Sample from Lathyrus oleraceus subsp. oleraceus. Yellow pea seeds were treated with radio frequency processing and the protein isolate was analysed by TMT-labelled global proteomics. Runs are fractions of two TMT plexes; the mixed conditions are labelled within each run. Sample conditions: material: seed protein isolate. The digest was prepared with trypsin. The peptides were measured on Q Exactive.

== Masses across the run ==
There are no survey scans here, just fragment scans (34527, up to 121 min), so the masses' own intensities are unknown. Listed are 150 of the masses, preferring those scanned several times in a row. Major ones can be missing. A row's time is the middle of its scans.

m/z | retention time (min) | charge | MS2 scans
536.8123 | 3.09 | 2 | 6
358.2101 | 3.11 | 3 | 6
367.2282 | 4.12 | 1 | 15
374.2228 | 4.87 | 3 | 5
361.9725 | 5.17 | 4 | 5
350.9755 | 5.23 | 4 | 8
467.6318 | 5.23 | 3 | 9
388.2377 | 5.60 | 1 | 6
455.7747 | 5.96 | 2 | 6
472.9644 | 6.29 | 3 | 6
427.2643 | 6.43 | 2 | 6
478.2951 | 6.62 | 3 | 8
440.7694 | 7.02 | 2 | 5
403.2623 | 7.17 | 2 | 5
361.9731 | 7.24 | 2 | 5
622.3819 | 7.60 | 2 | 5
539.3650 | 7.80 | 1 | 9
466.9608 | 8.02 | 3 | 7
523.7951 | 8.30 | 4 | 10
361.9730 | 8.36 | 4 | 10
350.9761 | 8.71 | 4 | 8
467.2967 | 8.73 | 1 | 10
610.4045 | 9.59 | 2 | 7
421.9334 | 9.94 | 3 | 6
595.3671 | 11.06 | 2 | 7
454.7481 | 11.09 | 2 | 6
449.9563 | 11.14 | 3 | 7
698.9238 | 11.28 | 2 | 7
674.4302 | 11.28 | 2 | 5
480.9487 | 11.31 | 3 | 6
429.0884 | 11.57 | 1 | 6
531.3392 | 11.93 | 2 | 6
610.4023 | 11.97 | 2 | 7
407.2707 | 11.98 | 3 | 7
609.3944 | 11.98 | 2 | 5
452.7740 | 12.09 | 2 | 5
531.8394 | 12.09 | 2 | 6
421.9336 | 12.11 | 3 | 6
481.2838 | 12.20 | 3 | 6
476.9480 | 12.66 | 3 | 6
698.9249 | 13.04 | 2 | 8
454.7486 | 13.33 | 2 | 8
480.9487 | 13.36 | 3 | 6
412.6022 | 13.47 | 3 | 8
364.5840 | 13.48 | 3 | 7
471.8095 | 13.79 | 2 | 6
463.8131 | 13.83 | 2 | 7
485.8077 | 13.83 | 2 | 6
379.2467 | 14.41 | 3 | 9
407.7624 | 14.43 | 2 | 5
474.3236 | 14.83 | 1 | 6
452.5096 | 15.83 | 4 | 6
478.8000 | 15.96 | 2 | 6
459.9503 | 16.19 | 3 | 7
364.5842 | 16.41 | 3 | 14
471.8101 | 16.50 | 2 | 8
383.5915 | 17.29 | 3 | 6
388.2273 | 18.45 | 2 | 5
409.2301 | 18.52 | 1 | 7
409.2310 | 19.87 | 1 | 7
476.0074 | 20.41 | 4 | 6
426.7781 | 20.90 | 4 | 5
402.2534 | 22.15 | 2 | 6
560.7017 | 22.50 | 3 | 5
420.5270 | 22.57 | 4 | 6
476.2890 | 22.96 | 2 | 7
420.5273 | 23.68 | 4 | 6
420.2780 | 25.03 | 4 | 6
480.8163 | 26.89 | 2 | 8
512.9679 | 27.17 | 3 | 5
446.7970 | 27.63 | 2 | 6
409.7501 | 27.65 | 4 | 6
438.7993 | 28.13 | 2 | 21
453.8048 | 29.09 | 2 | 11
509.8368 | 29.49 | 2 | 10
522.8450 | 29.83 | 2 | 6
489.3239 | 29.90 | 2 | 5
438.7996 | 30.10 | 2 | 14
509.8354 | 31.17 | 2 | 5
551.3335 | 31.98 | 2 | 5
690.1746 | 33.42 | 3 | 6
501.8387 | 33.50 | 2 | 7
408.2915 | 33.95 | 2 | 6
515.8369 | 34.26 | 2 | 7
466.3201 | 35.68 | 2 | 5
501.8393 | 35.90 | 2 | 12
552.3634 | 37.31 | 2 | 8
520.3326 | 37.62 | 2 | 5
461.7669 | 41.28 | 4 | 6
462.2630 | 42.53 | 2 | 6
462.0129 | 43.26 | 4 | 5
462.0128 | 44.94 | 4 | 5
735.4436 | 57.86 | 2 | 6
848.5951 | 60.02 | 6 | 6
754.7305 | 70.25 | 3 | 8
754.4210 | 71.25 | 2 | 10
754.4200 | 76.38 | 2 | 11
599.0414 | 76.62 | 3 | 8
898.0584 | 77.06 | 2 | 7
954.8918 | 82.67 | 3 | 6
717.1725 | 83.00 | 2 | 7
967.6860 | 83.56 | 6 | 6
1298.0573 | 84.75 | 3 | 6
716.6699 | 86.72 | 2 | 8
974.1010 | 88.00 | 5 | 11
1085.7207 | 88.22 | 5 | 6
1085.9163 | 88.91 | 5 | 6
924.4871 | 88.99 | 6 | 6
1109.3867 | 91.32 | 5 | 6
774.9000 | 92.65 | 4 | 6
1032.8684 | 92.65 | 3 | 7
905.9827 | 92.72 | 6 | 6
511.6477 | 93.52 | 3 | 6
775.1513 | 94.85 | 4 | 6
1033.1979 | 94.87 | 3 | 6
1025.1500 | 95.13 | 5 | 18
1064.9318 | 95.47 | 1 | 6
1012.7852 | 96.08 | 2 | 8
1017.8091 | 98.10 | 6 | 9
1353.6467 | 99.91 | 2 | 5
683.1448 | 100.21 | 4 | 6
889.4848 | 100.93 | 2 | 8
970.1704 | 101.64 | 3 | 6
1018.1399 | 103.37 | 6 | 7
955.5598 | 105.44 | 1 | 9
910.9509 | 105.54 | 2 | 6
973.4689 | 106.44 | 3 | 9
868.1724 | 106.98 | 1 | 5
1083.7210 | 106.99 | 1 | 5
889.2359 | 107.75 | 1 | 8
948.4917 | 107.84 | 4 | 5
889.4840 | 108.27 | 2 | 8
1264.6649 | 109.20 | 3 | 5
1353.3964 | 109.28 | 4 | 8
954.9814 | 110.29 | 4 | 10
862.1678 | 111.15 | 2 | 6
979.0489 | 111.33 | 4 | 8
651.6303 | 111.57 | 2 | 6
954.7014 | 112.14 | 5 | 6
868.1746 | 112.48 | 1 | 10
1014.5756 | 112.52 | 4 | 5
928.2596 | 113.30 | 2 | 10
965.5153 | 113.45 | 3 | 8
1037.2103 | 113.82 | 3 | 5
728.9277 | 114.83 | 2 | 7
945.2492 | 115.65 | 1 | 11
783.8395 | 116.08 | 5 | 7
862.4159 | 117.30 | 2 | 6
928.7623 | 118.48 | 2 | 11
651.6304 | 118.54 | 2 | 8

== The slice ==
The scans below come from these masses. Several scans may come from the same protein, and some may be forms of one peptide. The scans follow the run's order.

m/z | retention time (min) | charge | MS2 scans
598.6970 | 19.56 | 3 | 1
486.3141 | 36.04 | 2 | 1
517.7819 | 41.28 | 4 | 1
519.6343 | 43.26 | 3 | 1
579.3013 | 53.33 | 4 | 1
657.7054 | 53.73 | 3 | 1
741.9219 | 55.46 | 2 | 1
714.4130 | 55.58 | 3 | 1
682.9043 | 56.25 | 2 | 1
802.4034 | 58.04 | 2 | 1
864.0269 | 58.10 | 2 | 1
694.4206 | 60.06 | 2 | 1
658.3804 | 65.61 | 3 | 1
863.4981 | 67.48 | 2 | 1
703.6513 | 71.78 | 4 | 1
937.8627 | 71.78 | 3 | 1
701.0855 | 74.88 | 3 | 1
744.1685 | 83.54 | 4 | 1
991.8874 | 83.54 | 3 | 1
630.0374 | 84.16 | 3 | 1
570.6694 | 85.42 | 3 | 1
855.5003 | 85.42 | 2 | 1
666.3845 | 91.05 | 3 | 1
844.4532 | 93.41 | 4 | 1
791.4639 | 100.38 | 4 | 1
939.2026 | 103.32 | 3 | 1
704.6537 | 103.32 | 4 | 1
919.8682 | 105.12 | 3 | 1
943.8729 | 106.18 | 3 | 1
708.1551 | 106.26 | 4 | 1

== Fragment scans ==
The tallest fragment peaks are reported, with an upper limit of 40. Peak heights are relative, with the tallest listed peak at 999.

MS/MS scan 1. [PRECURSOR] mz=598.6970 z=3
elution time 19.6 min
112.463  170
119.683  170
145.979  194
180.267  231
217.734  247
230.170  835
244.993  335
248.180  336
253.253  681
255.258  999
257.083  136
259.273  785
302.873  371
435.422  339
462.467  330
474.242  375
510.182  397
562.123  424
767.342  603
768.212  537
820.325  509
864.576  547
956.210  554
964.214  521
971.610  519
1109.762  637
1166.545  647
Possible peptides: none found

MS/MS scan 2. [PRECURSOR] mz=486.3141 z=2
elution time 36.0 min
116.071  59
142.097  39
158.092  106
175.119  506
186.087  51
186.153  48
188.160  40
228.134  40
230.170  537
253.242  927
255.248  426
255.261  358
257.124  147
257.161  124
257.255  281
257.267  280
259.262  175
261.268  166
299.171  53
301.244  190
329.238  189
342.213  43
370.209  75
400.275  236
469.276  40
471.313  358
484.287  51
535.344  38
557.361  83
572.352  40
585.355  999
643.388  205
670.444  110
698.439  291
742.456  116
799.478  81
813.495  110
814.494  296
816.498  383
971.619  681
Possible peptides:
1) (tmt)-VAANLVR (prob. 0.99)
Source protein: Proteasome subunit beta (KIW84_050865, A0A9D4WIJ8)
Annotation:
585.355: b4
971.619: parent
230.170: intact tag
175.119: y1
471.313: b3
698.439: b5
400.275: b2
643.388: y6
301.244: a1
329.238: b1
257.124: internal AAN
257.161: y2-NH3
670.444: a5
158.092: y1-NH3
557.361: a4
370.209: internal AANL
299.171: internal ANL
484.287: y4-NH3
572.352: y5

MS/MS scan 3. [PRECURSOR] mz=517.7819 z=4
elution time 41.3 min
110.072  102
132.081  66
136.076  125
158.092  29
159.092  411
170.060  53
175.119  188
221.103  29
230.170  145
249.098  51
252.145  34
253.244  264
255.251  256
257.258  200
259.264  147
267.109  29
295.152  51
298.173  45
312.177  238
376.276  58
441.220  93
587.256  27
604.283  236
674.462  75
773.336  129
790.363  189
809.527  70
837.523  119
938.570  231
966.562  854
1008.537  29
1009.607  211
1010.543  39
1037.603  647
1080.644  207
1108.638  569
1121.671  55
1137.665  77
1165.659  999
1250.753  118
Possible peptides:
1) (tmt)-SK(tmt)YEAAGIWYEHR (prob. 0.99)
Source protein: Isocitrate dehydrogenase [NADP] (KIW84_021451, A0A9D4YBP9)
Annotation:
1165.659: b7
966.562: b4
1037.603: b5
1108.638: b6
159.092: immonium W
312.177: y2
604.283: y4
938.570: a4
1009.607: a5
1080.644: a6
790.363: y5
175.119: y1
230.170: intact tag
773.336: y5-NH3
136.076: immonium Y
837.523: b3
110.072: immonium H
441.220: y3
1137.665: a7
674.462: b2
809.527: a3
295.152: y2-NH3
249.098: internal EH-H2O
158.092: y1-NH3
267.109: internal EH
587.256: y4-NH3

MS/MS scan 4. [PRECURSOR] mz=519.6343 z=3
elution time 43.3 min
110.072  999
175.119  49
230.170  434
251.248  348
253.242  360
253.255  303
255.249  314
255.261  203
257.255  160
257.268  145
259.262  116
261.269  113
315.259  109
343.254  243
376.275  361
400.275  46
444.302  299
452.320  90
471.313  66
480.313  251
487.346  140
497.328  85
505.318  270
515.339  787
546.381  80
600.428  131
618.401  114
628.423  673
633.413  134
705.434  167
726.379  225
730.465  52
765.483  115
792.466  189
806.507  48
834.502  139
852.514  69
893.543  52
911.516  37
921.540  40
Possible peptides:
1) (tmt)-IHMDTPSGIK(tmt) (prob. 0.99)
Source protein: 1,4-alpha-glucan-branching enzyme 1, chloroplastic/amyloplastic (SBEI, Q41058)
Annotation:
110.072: immonium H
230.170: intact tag
376.275: y1
480.313: b2
343.254: b1
726.379: b4
633.413: y4
315.259: a1
452.320: a2
546.381: y3
730.465: y5
Probable co-eluting peptide: (tmt)-LTALHSSIEK(tmt), 3+, precursor 519.65. Ions: b2 444.302, y2 505.318, b3 515.339, y3 618.401, b4 628.423, y4 705.434, b5 765.483, y5 792.466, b6 852.514

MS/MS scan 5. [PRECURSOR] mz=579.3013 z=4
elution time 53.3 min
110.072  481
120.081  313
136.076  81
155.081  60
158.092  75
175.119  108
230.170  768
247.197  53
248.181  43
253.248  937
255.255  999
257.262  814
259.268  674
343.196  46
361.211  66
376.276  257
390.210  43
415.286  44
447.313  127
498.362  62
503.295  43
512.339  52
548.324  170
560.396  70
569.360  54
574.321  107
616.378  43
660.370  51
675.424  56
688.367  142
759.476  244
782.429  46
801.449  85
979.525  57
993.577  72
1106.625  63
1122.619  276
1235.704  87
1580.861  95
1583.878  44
Possible peptides:
1) (tmt)-MVNNIHLNMDAFHGDK(tmt) (prob. 0.90)
Source protein: Uncharacterized protein (KIW84_033019, A0A9D4XZJ5)
Annotation:
230.170: intact tag
110.072: immonium H
120.081: immonium F
376.276: y1
548.324: y3
688.367: b4
574.321: b3
801.449: b5
361.211: b1
660.370: a4
343.196: y4^2+

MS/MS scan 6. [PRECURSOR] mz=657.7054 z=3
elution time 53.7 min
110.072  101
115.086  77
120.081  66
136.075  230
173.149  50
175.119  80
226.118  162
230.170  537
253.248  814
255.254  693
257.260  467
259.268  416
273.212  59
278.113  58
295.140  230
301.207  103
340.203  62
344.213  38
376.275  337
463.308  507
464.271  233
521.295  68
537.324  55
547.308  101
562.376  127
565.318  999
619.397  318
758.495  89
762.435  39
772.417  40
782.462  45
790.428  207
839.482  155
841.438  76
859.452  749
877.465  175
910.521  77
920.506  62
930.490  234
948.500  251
Possible peptides:
1) (tmt)-AYTPQSAIAGYGVSK(tmt) (prob. 0.99)
Source protein: Enoyl reductase (ER) domain-containing protein (KIW84_046204, A0A9D4XML2)
Annotation:
565.318: b3
859.452: b6-H2O
230.170: intact tag
463.308: y2
376.275: y1
619.397: y4
948.500: b7
930.490: b7-H2O
464.271: b2
136.075: immonium Y
790.428: b5
877.465: b6
226.118: internal PQ
839.482: y6
562.376: y3
301.207: b1
547.308: b3-H2O
910.521: y7
920.506: a7
273.212: a1
278.113: internal GYG
537.324: a3
782.462: y5
772.417: b5-H2O
762.435: a5

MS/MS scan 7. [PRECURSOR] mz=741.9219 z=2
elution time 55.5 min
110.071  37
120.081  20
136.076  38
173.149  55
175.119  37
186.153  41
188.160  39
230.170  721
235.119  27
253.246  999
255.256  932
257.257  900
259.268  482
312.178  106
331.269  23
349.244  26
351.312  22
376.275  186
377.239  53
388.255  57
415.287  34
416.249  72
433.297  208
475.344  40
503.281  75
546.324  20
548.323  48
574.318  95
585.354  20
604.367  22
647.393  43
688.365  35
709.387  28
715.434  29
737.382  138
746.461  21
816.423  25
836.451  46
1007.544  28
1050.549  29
Possible peptides:
1) (tmt)-WSAYVVDGK(tmt) (prob. 0.99)
Source protein: Glutaredoxin-dependent peroxiredoxin (prx, Q6KBB1)
Annotation:
230.170: intact tag
433.297: y2
376.275: y1
737.382: b4
574.318: b3
503.281: b2
416.249: b1
388.255: a1
548.323: y3
836.451: b5
647.393: y4
136.076: immonium Y
415.287: y2-H2O
1050.549: b7
709.387: a4
746.461: y5
546.324: a3

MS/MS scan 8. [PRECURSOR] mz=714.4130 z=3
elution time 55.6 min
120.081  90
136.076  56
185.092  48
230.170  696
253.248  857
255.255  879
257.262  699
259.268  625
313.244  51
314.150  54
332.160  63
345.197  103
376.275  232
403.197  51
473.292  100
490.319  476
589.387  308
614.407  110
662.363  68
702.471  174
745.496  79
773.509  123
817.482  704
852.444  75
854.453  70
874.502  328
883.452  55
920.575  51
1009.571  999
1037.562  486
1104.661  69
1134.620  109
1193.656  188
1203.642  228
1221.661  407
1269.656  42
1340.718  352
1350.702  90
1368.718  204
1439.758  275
Possible peptides:
1) (tmt)-DK(tmt)DGYPSFALVNK(tmt) (prob. 0.99)
Source protein: Uncharacterized protein (KIW84_033019, A0A9D4XZJ5)
Annotation:
1009.571: a5
817.482: b3
230.170: intact tag
1037.562: b5
490.319: y2
1221.661: b7
1340.718: a8
874.502: b4
589.387: y3
1439.758: b9
376.275: y1
1203.642: b7-H2O
1368.718: b8
1193.656: a7
702.471: y4
773.509: y5
1134.620: b6
345.197: b1
473.292: y2-NH3
1350.702: b8-H2O
120.081: immonium F
1104.661: y8
332.160: internal PSF
136.076: immonium Y
314.150: internal PSF-H2O
920.575: y6
403.197: internal PSFA
185.092: internal PS

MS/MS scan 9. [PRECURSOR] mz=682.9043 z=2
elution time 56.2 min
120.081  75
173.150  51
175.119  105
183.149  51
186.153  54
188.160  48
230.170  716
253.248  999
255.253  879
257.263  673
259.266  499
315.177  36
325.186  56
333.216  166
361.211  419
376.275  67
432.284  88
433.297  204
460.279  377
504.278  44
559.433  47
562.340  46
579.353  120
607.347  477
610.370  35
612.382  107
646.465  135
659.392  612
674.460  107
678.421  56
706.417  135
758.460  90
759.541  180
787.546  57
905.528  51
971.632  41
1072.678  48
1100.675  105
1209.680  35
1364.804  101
Possible peptides:
1) (tmt)-MVFVPEGK(tmt) (prob. 0.99)
Source protein: Isocitrate dehydrogenase [NADP] (KIW84_021451, A0A9D4YBP9)
Annotation:
230.170: intact tag
659.392: y4
607.347: b3
361.211: b1
460.279: b2
433.297: y2
333.216: a1
706.417: b4
579.353: a3
1364.804: parent
758.460: y5
432.284: a2
120.081: immonium F
376.275: y1
678.421: a4
905.528: y6
562.340: y3

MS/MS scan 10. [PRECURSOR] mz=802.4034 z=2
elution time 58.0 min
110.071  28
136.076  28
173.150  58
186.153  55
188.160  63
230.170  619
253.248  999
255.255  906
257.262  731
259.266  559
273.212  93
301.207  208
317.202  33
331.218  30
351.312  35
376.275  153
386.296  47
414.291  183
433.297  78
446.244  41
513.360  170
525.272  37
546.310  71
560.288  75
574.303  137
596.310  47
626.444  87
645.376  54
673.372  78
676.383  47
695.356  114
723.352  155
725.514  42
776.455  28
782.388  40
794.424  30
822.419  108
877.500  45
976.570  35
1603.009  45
Possible peptides:
1) [+229.1629]-SEGGYVWAC[+45.9877]K[+229.1629] (prob. 0.90)
Source protein: Isocitrate dehydrogenase [NADP] (KIW84_021451, A0A9D4YBP9)
Annotation:
230.170: intact tag
723.352: b5
376.275: y1
695.356: a5
822.419: b6
560.288: b4
596.310: y3
446.244: b2
782.388: y4
525.272: y2
317.202: b1
794.424: a6
136.076: immonium Y
Probable co-eluting peptide: (tmt)-AIVIVTVNEGK(tmt), 2+, precursor 801.01. Ions: b2 414.291, y2 433.297, b3 513.360, b4 626.444, y4 676.383, b5 725.514

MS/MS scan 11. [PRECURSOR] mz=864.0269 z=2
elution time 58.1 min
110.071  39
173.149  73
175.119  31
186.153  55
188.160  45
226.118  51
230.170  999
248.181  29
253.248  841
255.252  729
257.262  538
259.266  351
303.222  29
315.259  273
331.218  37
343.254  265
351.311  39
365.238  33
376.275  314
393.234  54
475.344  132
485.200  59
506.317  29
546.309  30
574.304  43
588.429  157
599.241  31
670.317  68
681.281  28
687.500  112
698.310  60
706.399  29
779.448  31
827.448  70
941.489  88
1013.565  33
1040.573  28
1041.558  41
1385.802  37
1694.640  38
Possible peptides:
1) (tmt)-LPQGSDNVVLVK(tmt) (prob. 0.95)
Source protein: Enoyl reductase (ER) domain-containing protein (KIW84_046204, A0A9D4XML2)
Annotation:
230.170: intact tag
376.275: y1
315.259: a1
343.254: b1
588.429: y3
475.344: y2
687.500: y4
941.489: b7
827.448: b6
485.200: internal PQGSD
599.241: internal PQGSDN

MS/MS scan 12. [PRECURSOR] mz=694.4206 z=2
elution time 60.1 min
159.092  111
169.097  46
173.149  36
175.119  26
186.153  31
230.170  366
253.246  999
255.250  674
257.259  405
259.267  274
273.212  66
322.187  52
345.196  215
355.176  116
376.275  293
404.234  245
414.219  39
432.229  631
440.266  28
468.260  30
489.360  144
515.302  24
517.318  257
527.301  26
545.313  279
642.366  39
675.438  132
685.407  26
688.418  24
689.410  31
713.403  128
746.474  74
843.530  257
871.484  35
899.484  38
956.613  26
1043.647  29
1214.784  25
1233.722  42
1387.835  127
Possible peptides:
1) (tmt)-DSIPAWIK(tmt) (prob. 0.99)
Source protein: 1,4-alpha-glucan-branching enzyme 1, chloroplastic/amyloplastic (SBEI, Q41058)
Annotation:
432.229: b2
230.170: intact tag
376.275: y1
545.313: b3
517.318: a3
843.530: y5
404.234: a2
345.196: b1
489.360: y2
675.438: y3
713.403: b5
1387.835: parent
355.176: internal PAW
159.092: immonium W
746.474: y4
169.097: internal PA
414.219: b2-H2O
642.366: b4
899.484: b6
871.484: a6
468.260: internal IPAW
1043.647: y7
685.407: a5
527.301: b3-H2O
956.613: y6

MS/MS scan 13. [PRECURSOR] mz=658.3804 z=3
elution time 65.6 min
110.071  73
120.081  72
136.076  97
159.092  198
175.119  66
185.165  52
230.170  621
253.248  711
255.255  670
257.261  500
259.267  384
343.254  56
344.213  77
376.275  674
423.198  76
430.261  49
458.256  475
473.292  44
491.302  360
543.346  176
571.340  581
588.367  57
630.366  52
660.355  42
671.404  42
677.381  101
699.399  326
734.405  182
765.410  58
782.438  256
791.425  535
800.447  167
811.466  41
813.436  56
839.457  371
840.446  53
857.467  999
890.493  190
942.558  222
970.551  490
Possible peptides:
1) (tmt)-NNLQTGLIVGGWDK(tmt) (prob. 0.99)
Source protein: Proteasome subunit beta (KIW84_050865, A0A9D4WIJ8)
Annotation:
857.467: b6
376.275: y1
230.170: intact tag
571.340: b3
791.425: y5
970.551: b7
458.256: b2
839.457: b6-H2O
491.302: y2
699.399: b4
782.438: b5-H2O
942.558: a7
159.092: immonium W
890.493: y6
734.405: y4
543.346: a3
800.447: b5
677.381: y3
344.213: b1
840.446: b6-NH3
430.261: a2
473.292: y2-H2O
671.404: a4
660.355: y3-NH3

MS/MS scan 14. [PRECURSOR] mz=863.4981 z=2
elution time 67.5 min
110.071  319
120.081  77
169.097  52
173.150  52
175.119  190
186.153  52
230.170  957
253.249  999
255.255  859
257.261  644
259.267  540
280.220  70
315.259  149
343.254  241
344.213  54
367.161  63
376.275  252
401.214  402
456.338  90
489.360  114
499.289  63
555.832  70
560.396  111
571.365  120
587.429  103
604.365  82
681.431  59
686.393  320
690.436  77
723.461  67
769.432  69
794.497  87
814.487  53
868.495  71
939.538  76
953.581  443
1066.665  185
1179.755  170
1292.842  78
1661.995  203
Possible peptides:
1) (tmt)-LIDDM(ox)VAYALK(tmt) (prob. 0.99)
Source protein: Isocitrate dehydrogenase [NADP] (KIW84_021451, A0A9D4YBP9)
Annotation:
230.170: intact tag
686.393: b4
376.275: y1
343.254: b1
315.259: a1
571.365: b3
489.360: y2
560.396: y3
456.338: b2
794.497: y5
939.538: b7-CH4SO
868.495: b6-CH4SO
769.432: b5-CH4SO
723.461: y4

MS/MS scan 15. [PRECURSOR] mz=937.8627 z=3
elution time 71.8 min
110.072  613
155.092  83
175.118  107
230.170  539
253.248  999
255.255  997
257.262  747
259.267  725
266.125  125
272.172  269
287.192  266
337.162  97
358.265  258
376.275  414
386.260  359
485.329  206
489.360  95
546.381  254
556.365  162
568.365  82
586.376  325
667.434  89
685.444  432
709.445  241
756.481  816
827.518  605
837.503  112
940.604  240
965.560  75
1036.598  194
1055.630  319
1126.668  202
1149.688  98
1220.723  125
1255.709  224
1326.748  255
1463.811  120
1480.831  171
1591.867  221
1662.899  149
Possible peptides:
1) (tmt)-GVVTVAALDAEAHQALAQQYGIK(tmt) (prob. 0.99)
Source protein: protein disulfide-isomerase (KIW84_020884, A0A9D4Y8K6)
Annotation:
756.481: b6
110.072: immonium H
827.518: b7
230.170: intact tag
685.444: b5
376.275: y1
386.260: b2
586.376: b4
1055.630: b9
287.192: b1
358.265: a2
1326.748: b12
546.381: y3
709.445: y4
940.604: b8
1255.709: b11
1591.867: b14
485.329: b3
1126.668: b10
1036.598: y7
1662.899: b15
266.125: internal HQ
1220.723: y9
1463.811: b13
837.503: y5
1149.688: y8
337.162: internal AHQ
489.360: y2
667.434: b5-H2O
568.365: b4-H2O
965.560: y6

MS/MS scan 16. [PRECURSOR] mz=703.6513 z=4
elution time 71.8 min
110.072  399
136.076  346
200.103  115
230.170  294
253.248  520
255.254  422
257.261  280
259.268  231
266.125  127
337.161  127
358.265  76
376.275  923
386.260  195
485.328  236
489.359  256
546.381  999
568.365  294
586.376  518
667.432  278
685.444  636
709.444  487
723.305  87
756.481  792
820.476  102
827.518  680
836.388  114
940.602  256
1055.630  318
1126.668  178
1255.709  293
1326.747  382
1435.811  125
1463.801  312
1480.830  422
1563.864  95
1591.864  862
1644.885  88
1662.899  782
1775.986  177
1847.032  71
The same neutral mass as scan 15, in a different charge state and at about the same time. Shared peaks include scan 15's b12, b13, b14, b15, y1, y2, y3 and y4.
Possible peptides:
1) (tmt)-GVVTVAALDAEAHQALAQQYGIK(tmt) (prob. 0.99)
Source protein: protein disulfide-isomerase (KIW84_020884, A0A9D4Y8K6)
Annotation:
546.381: y3
376.275: y1
1591.864: b14
756.481: b6
1662.899: b15
827.518: b7
685.444: b5
586.376: b4
709.444: y4
110.072: immonium H
1326.747: b12
136.076: immonium Y
1055.630: b9
1463.801: b13
230.170: intact tag
568.365: b4-H2O
1255.709: b11
667.432: b5-H2O
489.359: y2
940.602: b8
485.328: b3
386.260: b2
1126.668: b10
1775.986: b16
266.125: internal HQ
337.161: internal AHQ
1435.811: a13
200.103: internal QA
820.476: y5-NH3
1563.864: a14
1644.885: b15-H2O
358.265: a2
1847.032: b17

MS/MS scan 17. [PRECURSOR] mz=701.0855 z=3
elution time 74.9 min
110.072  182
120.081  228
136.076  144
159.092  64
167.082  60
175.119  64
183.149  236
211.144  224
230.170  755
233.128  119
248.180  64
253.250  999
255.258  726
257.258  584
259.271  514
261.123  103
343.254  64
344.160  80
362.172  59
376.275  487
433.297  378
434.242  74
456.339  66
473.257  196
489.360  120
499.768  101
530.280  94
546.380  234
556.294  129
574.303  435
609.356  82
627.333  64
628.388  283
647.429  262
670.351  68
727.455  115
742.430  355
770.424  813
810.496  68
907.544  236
Possible peptides:
1) (tmt)-GGETPVPLLTPYTLGK(tmt) (prob. 0.99)
Source protein: 12-oxophytodienoate reductase 1 (KIW84_060012, A0A9D4VYV4)
Annotation:
770.424: b6
230.170: intact tag
376.275: y1
574.303: b4
433.297: y2
742.430: a6
647.429: y4
907.544: y6
546.380: y3
473.257: b3
136.076: immonium Y
556.294: b4-H2O
344.160: internal TPY-H2O
810.496: y5
362.172: internal TPY

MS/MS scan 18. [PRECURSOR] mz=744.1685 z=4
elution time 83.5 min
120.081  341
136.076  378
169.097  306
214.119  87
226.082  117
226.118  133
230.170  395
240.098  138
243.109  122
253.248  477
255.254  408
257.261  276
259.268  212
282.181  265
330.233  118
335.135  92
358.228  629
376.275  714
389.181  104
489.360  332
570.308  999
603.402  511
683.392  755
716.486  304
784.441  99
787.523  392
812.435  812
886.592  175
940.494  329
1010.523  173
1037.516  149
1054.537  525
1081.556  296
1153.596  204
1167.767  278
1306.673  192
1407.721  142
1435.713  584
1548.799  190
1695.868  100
Possible peptides:
1) (tmt)-QPDLEQNVGVGGYGYPALVALNIK(tmt) (prob. 0.99)
Source protein: protein disulfide-isomerase (KIW84_020884, A0A9D4Y8K6)
Annotation:
570.308: b3
812.435: b5
683.392: b4
376.275: y1
358.228: b1
1054.537: b7
603.402: y3
230.170: intact tag
787.523: y5
136.076: immonium Y
489.360: y2
940.494: b6
169.097: internal PA
716.486: y4
1167.767: y9
282.181: internal PAL
1153.596: b8
886.592: y6
1037.516: b7-NH3
243.109: internal QN
330.233: a1
389.181: internal GYPA
784.441: a5
335.135: internal GGYG
214.119: internal NV

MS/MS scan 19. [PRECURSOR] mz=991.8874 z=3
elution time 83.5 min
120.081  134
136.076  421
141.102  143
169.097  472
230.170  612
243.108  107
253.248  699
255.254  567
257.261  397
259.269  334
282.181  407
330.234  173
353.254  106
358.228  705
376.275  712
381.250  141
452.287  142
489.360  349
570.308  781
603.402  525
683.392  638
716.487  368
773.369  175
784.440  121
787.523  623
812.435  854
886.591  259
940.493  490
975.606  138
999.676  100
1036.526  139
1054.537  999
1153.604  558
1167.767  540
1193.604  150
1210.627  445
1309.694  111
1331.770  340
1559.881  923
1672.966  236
Same neutral mass as scan 18, in a different charge state and at about the same time. The peaks in common include that scan's b8, y1, y2, y3, y4, y5, y6 and y9.
Possible peptides:
1) (tmt)-QPDLEQNVGVGGYGYPALVALNIK(tmt) (prob. 0.99)
Source protein: protein disulfide-isomerase (KIW84_020884, A0A9D4Y8K6)
Annotation:
1054.537: b7
812.435: b5
570.308: b3
376.275: y1
358.228: b1
683.392: b4
787.523: y5
230.170: intact tag
1153.604: b8
1167.767: y9
603.402: y3
940.493: b6
169.097: internal PA
1210.627: b9
136.076: immonium Y
282.181: internal PAL
716.487: y4
489.360: y2
886.591: y6
330.234: a1
1193.604: b9-NH3
141.102: internal PA-CO
452.287: internal PALVA
381.250: internal PALV
1036.526: b7-H2O
784.440: a5
1309.694: b10
243.108: internal QN
999.676: y7

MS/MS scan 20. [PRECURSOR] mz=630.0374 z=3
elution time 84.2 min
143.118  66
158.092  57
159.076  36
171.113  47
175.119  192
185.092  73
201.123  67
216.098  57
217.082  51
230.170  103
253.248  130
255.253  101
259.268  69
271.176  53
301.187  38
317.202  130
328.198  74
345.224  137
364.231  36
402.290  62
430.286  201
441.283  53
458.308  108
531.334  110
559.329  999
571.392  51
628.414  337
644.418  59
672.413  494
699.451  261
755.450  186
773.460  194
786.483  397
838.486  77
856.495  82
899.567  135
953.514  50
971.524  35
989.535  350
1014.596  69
Possible peptides:
1) (tmt)-SLELTTDLSAGLLGIR (prob. 0.99)
Source protein: Glutaredoxin-dependent peroxiredoxin (prx, Q6KBB1)
Annotation:
559.329: b3
672.413: b4
786.483: y8
989.535: b7
628.414: y6
699.451: y7
430.286: b2
773.460: b5
175.119: y1
755.450: b5-H2O
345.224: y3
899.567: y9
317.202: b1
531.334: a3
458.308: y4
230.170: intact tag
856.495: b6-H2O
328.198: y3-NH3
1014.596: y10
201.123: internal LS
143.118: internal GL-CO
402.290: a2
644.418: a4
158.092: y1-NH3
216.098: internal SAG
441.283: y4-NH3
271.176: y2-NH3
217.082: internal TD
571.392: y5
171.113: internal GL
159.076: internal SA
971.524: b7-H2O

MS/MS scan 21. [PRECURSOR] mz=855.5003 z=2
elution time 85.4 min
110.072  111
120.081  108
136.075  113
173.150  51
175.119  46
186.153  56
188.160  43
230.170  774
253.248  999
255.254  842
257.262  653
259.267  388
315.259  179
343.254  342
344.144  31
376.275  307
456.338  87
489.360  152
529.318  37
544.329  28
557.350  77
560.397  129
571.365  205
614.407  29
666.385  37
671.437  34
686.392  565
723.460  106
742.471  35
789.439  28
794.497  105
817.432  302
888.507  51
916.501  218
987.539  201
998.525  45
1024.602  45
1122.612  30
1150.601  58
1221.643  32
Compared with scan 14, this peptide measures about 16.00 Da lighter. The peaks in common include that scan's b2, b3, b4, y1, y2, y3, y4 and y5.
Possible peptides:
1) (tmt)-LIDDMVAYALK(tmt) (prob. 0.99)
Source protein: Isocitrate dehydrogenase [NADP] (KIW84_021451, A0A9D4YBP9)
Annotation:
230.170: intact tag
686.392: b4
343.254: b1
376.275: y1
817.432: b5
916.501: b6
571.365: b3
987.539: b7
315.259: a1
489.360: y2
560.397: y3
136.075: immonium Y
723.460: y4
794.497: y5
456.338: b2
1150.601: b8
888.507: a6
1024.602: y7
1221.643: b9
344.144: internal IDD
1122.612: y8-NH3
789.439: a5

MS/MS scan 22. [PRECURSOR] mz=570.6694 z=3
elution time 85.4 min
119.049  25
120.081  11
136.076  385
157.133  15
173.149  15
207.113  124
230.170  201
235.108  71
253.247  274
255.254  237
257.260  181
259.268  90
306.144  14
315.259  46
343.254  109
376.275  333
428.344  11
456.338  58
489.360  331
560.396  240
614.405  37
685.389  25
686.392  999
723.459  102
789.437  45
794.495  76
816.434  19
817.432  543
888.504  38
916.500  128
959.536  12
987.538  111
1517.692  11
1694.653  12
Same neutral mass as scan 21, in a different charge state and at about the same time. Shared peaks include scan 21's b5, b6, b7, y1, y2, y3, y4 and y5.
Possible peptides:
1) (tmt)-LIDDMVAYALK(tmt) (prob. 0.99)
Source protein: Isocitrate dehydrogenase [NADP] (KIW84_021451, A0A9D4YBP9)
Annotation:
686.392: b4
817.432: b5
136.076: immonium Y
376.275: y1
489.360: y2
560.396: y3
230.170: intact tag
916.500: b6
207.113: internal AY-CO
987.538: b7
343.254: b1
723.459: y4
794.495: y5
235.108: internal AY
456.338: b2
315.259: a1
789.437: a5
888.504: a6
306.144: internal AYA
959.536: a7
428.344: a2

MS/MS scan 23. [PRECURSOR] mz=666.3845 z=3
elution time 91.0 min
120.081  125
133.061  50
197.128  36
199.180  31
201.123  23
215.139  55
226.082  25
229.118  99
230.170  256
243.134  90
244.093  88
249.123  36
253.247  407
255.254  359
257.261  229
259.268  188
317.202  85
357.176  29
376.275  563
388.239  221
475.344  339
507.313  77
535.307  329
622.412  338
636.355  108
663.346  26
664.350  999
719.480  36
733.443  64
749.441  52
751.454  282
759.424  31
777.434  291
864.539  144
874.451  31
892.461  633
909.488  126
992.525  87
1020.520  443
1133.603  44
Possible peptides:
1) (tmt)-SAFELDQIIEFVK(tmt) (prob. 0.99)
Source protein: protein disulfide-isomerase (KIW84_020884, A0A9D4Y8K6)
Annotation:
664.350: b4
892.461: b6
376.275: y1
1020.520: b7
475.344: y2
622.412: y3
535.307: b3
777.434: b5
751.454: y4
230.170: intact tag
388.239: b2
864.539: y5
120.081: immonium F
636.355: a4
229.118: internal LD
243.134: internal EL
244.093: internal DQ
992.525: a7
317.202: b1
507.313: a3
733.443: y4-H2O
215.139: internal EL-CO
749.441: a5
1133.603: b8
874.451: b6-H2O
759.424: b5-H2O
357.176: internal LDQ
201.123: internal LD-CO

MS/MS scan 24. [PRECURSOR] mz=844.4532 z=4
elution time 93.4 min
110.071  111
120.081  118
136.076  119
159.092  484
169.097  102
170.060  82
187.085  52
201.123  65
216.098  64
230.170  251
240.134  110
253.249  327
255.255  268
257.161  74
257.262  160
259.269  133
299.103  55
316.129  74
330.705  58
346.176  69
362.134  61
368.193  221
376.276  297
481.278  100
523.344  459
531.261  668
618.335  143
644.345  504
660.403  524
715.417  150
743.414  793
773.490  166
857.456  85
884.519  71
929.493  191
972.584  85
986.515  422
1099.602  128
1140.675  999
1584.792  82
Possible peptides:
1) (tmt)-EGDLVWGITNWEEYSLIPAAQIHFK(tmt) (prob. 0.99)
Source protein: Enoyl reductase (ER) domain-containing protein (KIW84_046204, A0A9D4XML2)
Annotation:
1140.675: y8
743.414: b5
531.261: b3
660.403: y3
644.345: b4
159.092: immonium W
523.344: y2
986.515: b7
376.276: y1
230.170: intact tag
368.193: internal PAAQ
929.493: b6
773.490: y4
715.417: a5
618.335: internal PAAQIH
1099.602: b8
136.076: immonium Y
120.081: immonium F
110.071: immonium H
240.134: internal PAA
169.097: internal PA
481.278: internal PAAQI
972.584: y6
316.129: internal WE
884.519: y5-NH3
201.123: internal SL
216.098: internal TN
330.705: y3^2+

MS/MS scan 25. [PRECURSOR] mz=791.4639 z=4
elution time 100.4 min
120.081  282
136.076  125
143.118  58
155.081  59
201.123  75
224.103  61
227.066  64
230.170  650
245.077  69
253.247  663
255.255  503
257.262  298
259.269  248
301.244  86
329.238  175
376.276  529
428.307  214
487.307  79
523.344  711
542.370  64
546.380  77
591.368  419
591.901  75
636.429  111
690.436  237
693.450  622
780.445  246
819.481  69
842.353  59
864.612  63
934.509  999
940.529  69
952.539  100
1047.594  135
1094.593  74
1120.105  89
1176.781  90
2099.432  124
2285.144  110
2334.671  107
Possible peptides:
1) (tmt)-VVYVEDIAEGLEK(tmt)GPEALVGIFK(tmt) (prob. 0.99)
Source protein: Enoyl reductase (ER) domain-containing protein (KIW84_046204, A0A9D4XML2)
Annotation:
934.509: b6
523.344: y2
230.170: intact tag
693.450: y4
376.276: y1
591.368: b3
120.081: immonium F
690.436: b4
428.307: b2
329.238: b1
1047.594: b7
136.076: immonium Y
636.429: y3
952.539: b13^2+
301.244: a1
487.307: internal EK(tmt)
245.077: internal ED
819.481: b5
227.066: internal ED-H2O
155.081: internal GP

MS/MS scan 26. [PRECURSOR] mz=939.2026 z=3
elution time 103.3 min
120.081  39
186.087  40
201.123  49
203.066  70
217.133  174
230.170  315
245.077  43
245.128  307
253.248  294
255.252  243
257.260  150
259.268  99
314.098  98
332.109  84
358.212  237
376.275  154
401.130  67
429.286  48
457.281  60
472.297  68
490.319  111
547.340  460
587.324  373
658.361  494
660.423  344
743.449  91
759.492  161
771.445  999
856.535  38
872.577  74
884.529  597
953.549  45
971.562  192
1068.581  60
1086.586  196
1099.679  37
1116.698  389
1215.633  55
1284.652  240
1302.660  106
Possible peptides:
1) (tmt)-ELDALLSDESLANVPFLVLGNK(tmt) (prob. 0.99)
Source protein: small monomeric GTPase (KIW84_030634, A0A9D4XNF1)
Annotation:
771.445: b5
884.529: b6
658.361: b4
547.340: y3
1116.698: y8
587.324: b3
660.423: y4
230.170: intact tag
245.128: internal PF
1284.652: b10-H2O
358.212: internal PFL
1086.586: b8
971.562: b7
217.133: internal PF-CO
759.492: y5
376.275: y1
490.319: y2
1302.660: b10
314.098: internal SDE-H2O
743.449: a5
332.109: internal SDE
872.577: y6
203.066: internal SD
472.297: b2
457.281: internal VPFL
1068.581: b8-H2O
1215.633: b9
201.123: internal LS
953.549: b7-H2O
245.077: internal DE
186.087: internal AN
120.081: immonium F
856.535: a6
1099.679: y8-NH3

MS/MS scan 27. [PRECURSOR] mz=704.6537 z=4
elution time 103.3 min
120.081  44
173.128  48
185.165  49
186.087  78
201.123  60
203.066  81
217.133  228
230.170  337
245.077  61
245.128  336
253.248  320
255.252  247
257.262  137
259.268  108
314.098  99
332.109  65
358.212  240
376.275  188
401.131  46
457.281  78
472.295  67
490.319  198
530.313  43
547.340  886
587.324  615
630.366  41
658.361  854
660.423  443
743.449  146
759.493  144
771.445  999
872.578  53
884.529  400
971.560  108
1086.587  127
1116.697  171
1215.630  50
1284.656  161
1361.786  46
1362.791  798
The same neutral mass as scan 26, in a different charge state and at about the same time. Recurring here: scan 26's b9, y1, y2, y3, y4, y5, y6 and y8.
Possible peptides:
1) (tmt)-ELDALLSDESLANVPFLVLGNK(tmt) (prob. 0.99)
Source protein: small monomeric GTPase (KIW84_030634, A0A9D4XNF1)
Annotation:
771.445: b5
547.340: y3
658.361: b4
587.324: b3
660.423: y4
884.529: b6
230.170: intact tag
245.128: internal PF
358.212: internal PFL
217.133: internal PF-CO
490.319: y2
376.275: y1
1116.697: y8
1284.656: b10-H2O
743.449: a5
759.493: y5
1086.587: b8
971.560: b7
314.098: internal SDE-H2O
203.066: internal SD
186.087: internal AN
457.281: internal VPFL
472.295: b2
332.109: internal SDE
245.077: internal DE
201.123: internal LS
872.578: y6
1215.630: b9
173.128: internal LS-CO
120.081: immonium F
530.313: y3-NH3
630.366: a4

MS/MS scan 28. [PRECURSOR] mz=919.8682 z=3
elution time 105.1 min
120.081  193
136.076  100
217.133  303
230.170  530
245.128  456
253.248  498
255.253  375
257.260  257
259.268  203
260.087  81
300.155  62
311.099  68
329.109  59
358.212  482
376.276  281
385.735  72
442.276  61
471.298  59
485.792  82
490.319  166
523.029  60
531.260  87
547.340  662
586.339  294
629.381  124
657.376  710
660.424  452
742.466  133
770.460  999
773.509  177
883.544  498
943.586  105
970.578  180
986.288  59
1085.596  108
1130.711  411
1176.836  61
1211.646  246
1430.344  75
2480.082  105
Possible peptides:
1) (tmt)-ELNALLSDGSLADVPFLILGNK(tmt) (prob. 0.99)
Source protein: a variant or close relative of small monomeric GTPase (KIW84_030634, A0A9D4XNF1)
Annotation:
770.460: b5
657.376: b4
547.340: y3
230.170: intact tag
883.544: b6
358.212: internal PFL
245.128: internal PF
660.424: y4
1130.711: y8
217.133: internal PF-CO
586.339: b3
376.276: y1
1211.646: b10-H2O
120.081: immonium F
970.578: b7
773.509: y5
490.319: y2
742.466: a5
629.381: a4
1085.596: b8
260.087: internal SDG
300.155: internal LAD
471.298: internal PFLI

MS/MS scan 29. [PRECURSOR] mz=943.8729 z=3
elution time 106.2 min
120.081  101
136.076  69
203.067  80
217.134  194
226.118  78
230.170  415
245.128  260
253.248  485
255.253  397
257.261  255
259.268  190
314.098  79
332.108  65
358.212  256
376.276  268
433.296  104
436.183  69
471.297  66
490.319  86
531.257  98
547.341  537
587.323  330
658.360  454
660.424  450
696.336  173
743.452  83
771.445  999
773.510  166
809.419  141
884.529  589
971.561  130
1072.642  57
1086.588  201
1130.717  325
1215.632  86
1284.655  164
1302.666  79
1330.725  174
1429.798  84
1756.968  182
Possible peptides:
1) (tmt)-ELDALLSDESLANVPFLILGNK(tmt) (prob. 0.99)
Source protein: a variant or close relative of small monomeric GTPase (KIW84_030634, A0A9D4XNF1)
Annotation:
771.445: b5
884.529: b6
547.341: y3
658.360: b4
660.424: y4
230.170: intact tag
587.323: b3
1130.717: y8
376.276: y1
245.128: internal PF
358.212: internal PFL
1086.588: b8
217.134: internal PF-CO
773.510: y5
1284.655: b10-H2O
971.561: b7
120.081: immonium F
490.319: y2
1215.632: b9
743.452: a5
203.067: internal SD
1302.666: b10
314.098: internal SDE-H2O
471.297: internal PFLI
332.108: internal SDE

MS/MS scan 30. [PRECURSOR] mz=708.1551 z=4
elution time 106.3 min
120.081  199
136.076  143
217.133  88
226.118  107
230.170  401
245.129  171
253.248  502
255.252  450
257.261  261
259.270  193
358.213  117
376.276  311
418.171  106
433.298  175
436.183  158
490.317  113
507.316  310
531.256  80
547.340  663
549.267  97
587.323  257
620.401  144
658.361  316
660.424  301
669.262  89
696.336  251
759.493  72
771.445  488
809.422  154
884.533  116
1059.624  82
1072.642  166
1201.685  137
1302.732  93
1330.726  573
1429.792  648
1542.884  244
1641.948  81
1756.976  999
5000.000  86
Same neutral mass as scan 29, in a different charge state and at about the same time. Shared peaks include that scan's b3, b4, b5, b6, y1, y2, y3 and y4.
Possible peptides:
1) (tmt)-ELDALLSDESLANVPFLILGNK(tmt) (prob. 0.90)
Source protein: a variant or close relative of small monomeric GTPase (KIW84_030634, A0A9D4XNF1)
Annotation:
547.340: y3
771.445: b5
230.170: intact tag
658.361: b4
376.276: y1
660.424: y4
587.323: b3
120.081: immonium F
358.213: internal PFL
884.533: b6
490.317: y2

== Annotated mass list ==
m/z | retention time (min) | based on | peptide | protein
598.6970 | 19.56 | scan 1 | unknown | -
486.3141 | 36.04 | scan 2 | (tmt)-VAANLVR | Proteasome subunit beta (A0A9D4WIJ8)
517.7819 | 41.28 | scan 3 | (tmt)-SK(tmt)YEAAGIWYEHR | Isocitrate dehydrogenase [NADP] (A0A9D4YBP9)
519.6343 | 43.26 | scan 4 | (tmt)-IHMDTPSGIK(tmt) | SBEI
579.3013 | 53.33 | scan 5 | (tmt)-MVNNIHLNMDAFHGDK(tmt) | Uncharacterized protein (A0A9D4XZJ5)
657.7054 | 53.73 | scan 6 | (tmt)-AYTPQSAIAGYGVSK(tmt) | Enoyl reductase (ER) domain-containing protein (A0A9D4XML2)
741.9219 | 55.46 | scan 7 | (tmt)-WSAYVVDGK(tmt) | prx
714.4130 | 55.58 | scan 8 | (tmt)-DK(tmt)DGYPSFALVNK(tmt) | Uncharacterized protein (A0A9D4XZJ5)
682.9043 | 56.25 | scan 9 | (tmt)-MVFVPEGK(tmt) | Isocitrate dehydrogenase [NADP] (A0A9D4YBP9)
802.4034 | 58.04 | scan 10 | [+229.1629]-SEGGYVWAC[+45.9877]K[+229.1629] | Isocitrate dehydrogenase [NADP] (A0A9D4YBP9)
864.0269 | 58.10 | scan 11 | (tmt)-LPQGSDNVVLVK(tmt) | Enoyl reductase (ER) domain-containing protein (A0A9D4XML2)
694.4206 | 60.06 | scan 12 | (tmt)-DSIPAWIK(tmt) | SBEI
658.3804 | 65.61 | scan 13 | (tmt)-NNLQTGLIVGGWDK(tmt) | Proteasome subunit beta (A0A9D4WIJ8)
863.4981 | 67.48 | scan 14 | (tmt)-LIDDM(ox)VAYALK(tmt) | Isocitrate dehydrogenase [NADP] (A0A9D4YBP9)
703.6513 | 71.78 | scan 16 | (tmt)-GVVTVAALDAEAHQALAQQYGIK(tmt) | protein disulfide-isomerase (A0A9D4Y8K6)
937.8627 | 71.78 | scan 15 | (tmt)-GVVTVAALDAEAHQALAQQYGIK(tmt) | protein disulfide-isomerase (A0A9D4Y8K6)
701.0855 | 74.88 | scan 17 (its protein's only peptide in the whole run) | (tmt)-GGETPVPLLTPYTLGK(tmt) | 12-oxophytodienoate reductase 1 (A0A9D4VYV4) (rests on one peptide)
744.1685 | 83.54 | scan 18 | (tmt)-QPDLEQNVGVGGYGYPALVALNIK(tmt) | protein disulfide-isomerase (A0A9D4Y8K6)
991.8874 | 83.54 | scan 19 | (tmt)-QPDLEQNVGVGGYGYPALVALNIK(tmt) | protein disulfide-isomerase (A0A9D4Y8K6)
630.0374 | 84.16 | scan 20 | (tmt)-SLELTTDLSAGLLGIR | prx
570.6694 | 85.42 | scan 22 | (tmt)-LIDDMVAYALK(tmt) | Isocitrate dehydrogenase [NADP] (A0A9D4YBP9)
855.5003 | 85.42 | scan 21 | (tmt)-LIDDMVAYALK(tmt) | Isocitrate dehydrogenase [NADP] (A0A9D4YBP9)
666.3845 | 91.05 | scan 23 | (tmt)-SAFELDQIIEFVK(tmt) | protein disulfide-isomerase (A0A9D4Y8K6)
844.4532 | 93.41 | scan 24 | (tmt)-EGDLVWGITNWEEYSLIPAAQIHFK(tmt) | Enoyl reductase (ER) domain-containing protein (A0A9D4XML2)
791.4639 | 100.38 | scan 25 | (tmt)-VVYVEDIAEGLEK(tmt)GPEALVGIFK(tmt) | Enoyl reductase (ER) domain-containing protein (A0A9D4XML2)
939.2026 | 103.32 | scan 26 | (tmt)-ELDALLSDESLANVPFLVLGNK(tmt) | small monomeric GTPase (A0A9D4XNF1)
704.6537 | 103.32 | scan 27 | (tmt)-ELDALLSDESLANVPFLVLGNK(tmt) | small monomeric GTPase (A0A9D4XNF1)
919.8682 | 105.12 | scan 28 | (tmt)-ELNALLSDGSLADVPFLILGNK(tmt) | a variant or close relative of small monomeric GTPase (A0A9D4XNF1)
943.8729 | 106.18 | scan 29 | (tmt)-ELDALLSDESLANVPFLILGNK(tmt) | a variant or close relative of small monomeric GTPase (A0A9D4XNF1)
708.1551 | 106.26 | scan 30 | (tmt)-ELDALLSDESLANVPFLILGNK(tmt) | a variant or close relative of small monomeric GTPase (A0A9D4XNF1)

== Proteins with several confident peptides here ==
- Scans 2 and 13: 2 peptides of Proteasome subunit beta (KIW84_050865, A0A9D4WIJ8). These scans cover residues 91-97 and 105-118 of its 232 residues.
- Scans 3, 9, 10, 14, 21 and 22: 4 peptides of Isocitrate dehydrogenase [NADP] (KIW84_021451, A0A9D4YBP9). These scans cover residues 156-163 and 239-272 of its 412 residues.
- Scans 4 and 12: 2 peptides of 1,4-alpha-glucan-branching enzyme 1, chloroplastic/amyloplastic (SBEI, Q41058). These scans cover residues 280-297 of its 922 residues.
- Scans 5 and 8: 2 peptides of Uncharacterized protein (KIW84_033019, A0A9D4XZJ5). These scans cover residues 204-216 and 263-278 of its 307 residues.
- Scans 6, 11, 24 and 25: 4 peptides of Enoyl reductase (ER) domain-containing protein (KIW84_046204, A0A9D4XML2). These scans cover residues 35-46, 71-85, 96-120 and 308-330 of its 344 residues.
- Scans 7 and 20: 2 peptides of Glutaredoxin-dependent peroxiredoxin (prx, Q6KBB1). These scans cover residues 147-162 and 166-174 of its 199 residues.
- Scans 15, 16, 18, 19 and 23: 3 peptides of protein disulfide-isomerase (KIW84_020884, A0A9D4Y8K6). These scans cover residues 78-100, 338-361 and 370-382 of its 435 residues.
- Scans 26, 27, 28, 29 and 30: 3 peptides of small monomeric GTPase (KIW84_030634, A0A9D4XNF1) or of its close relatives.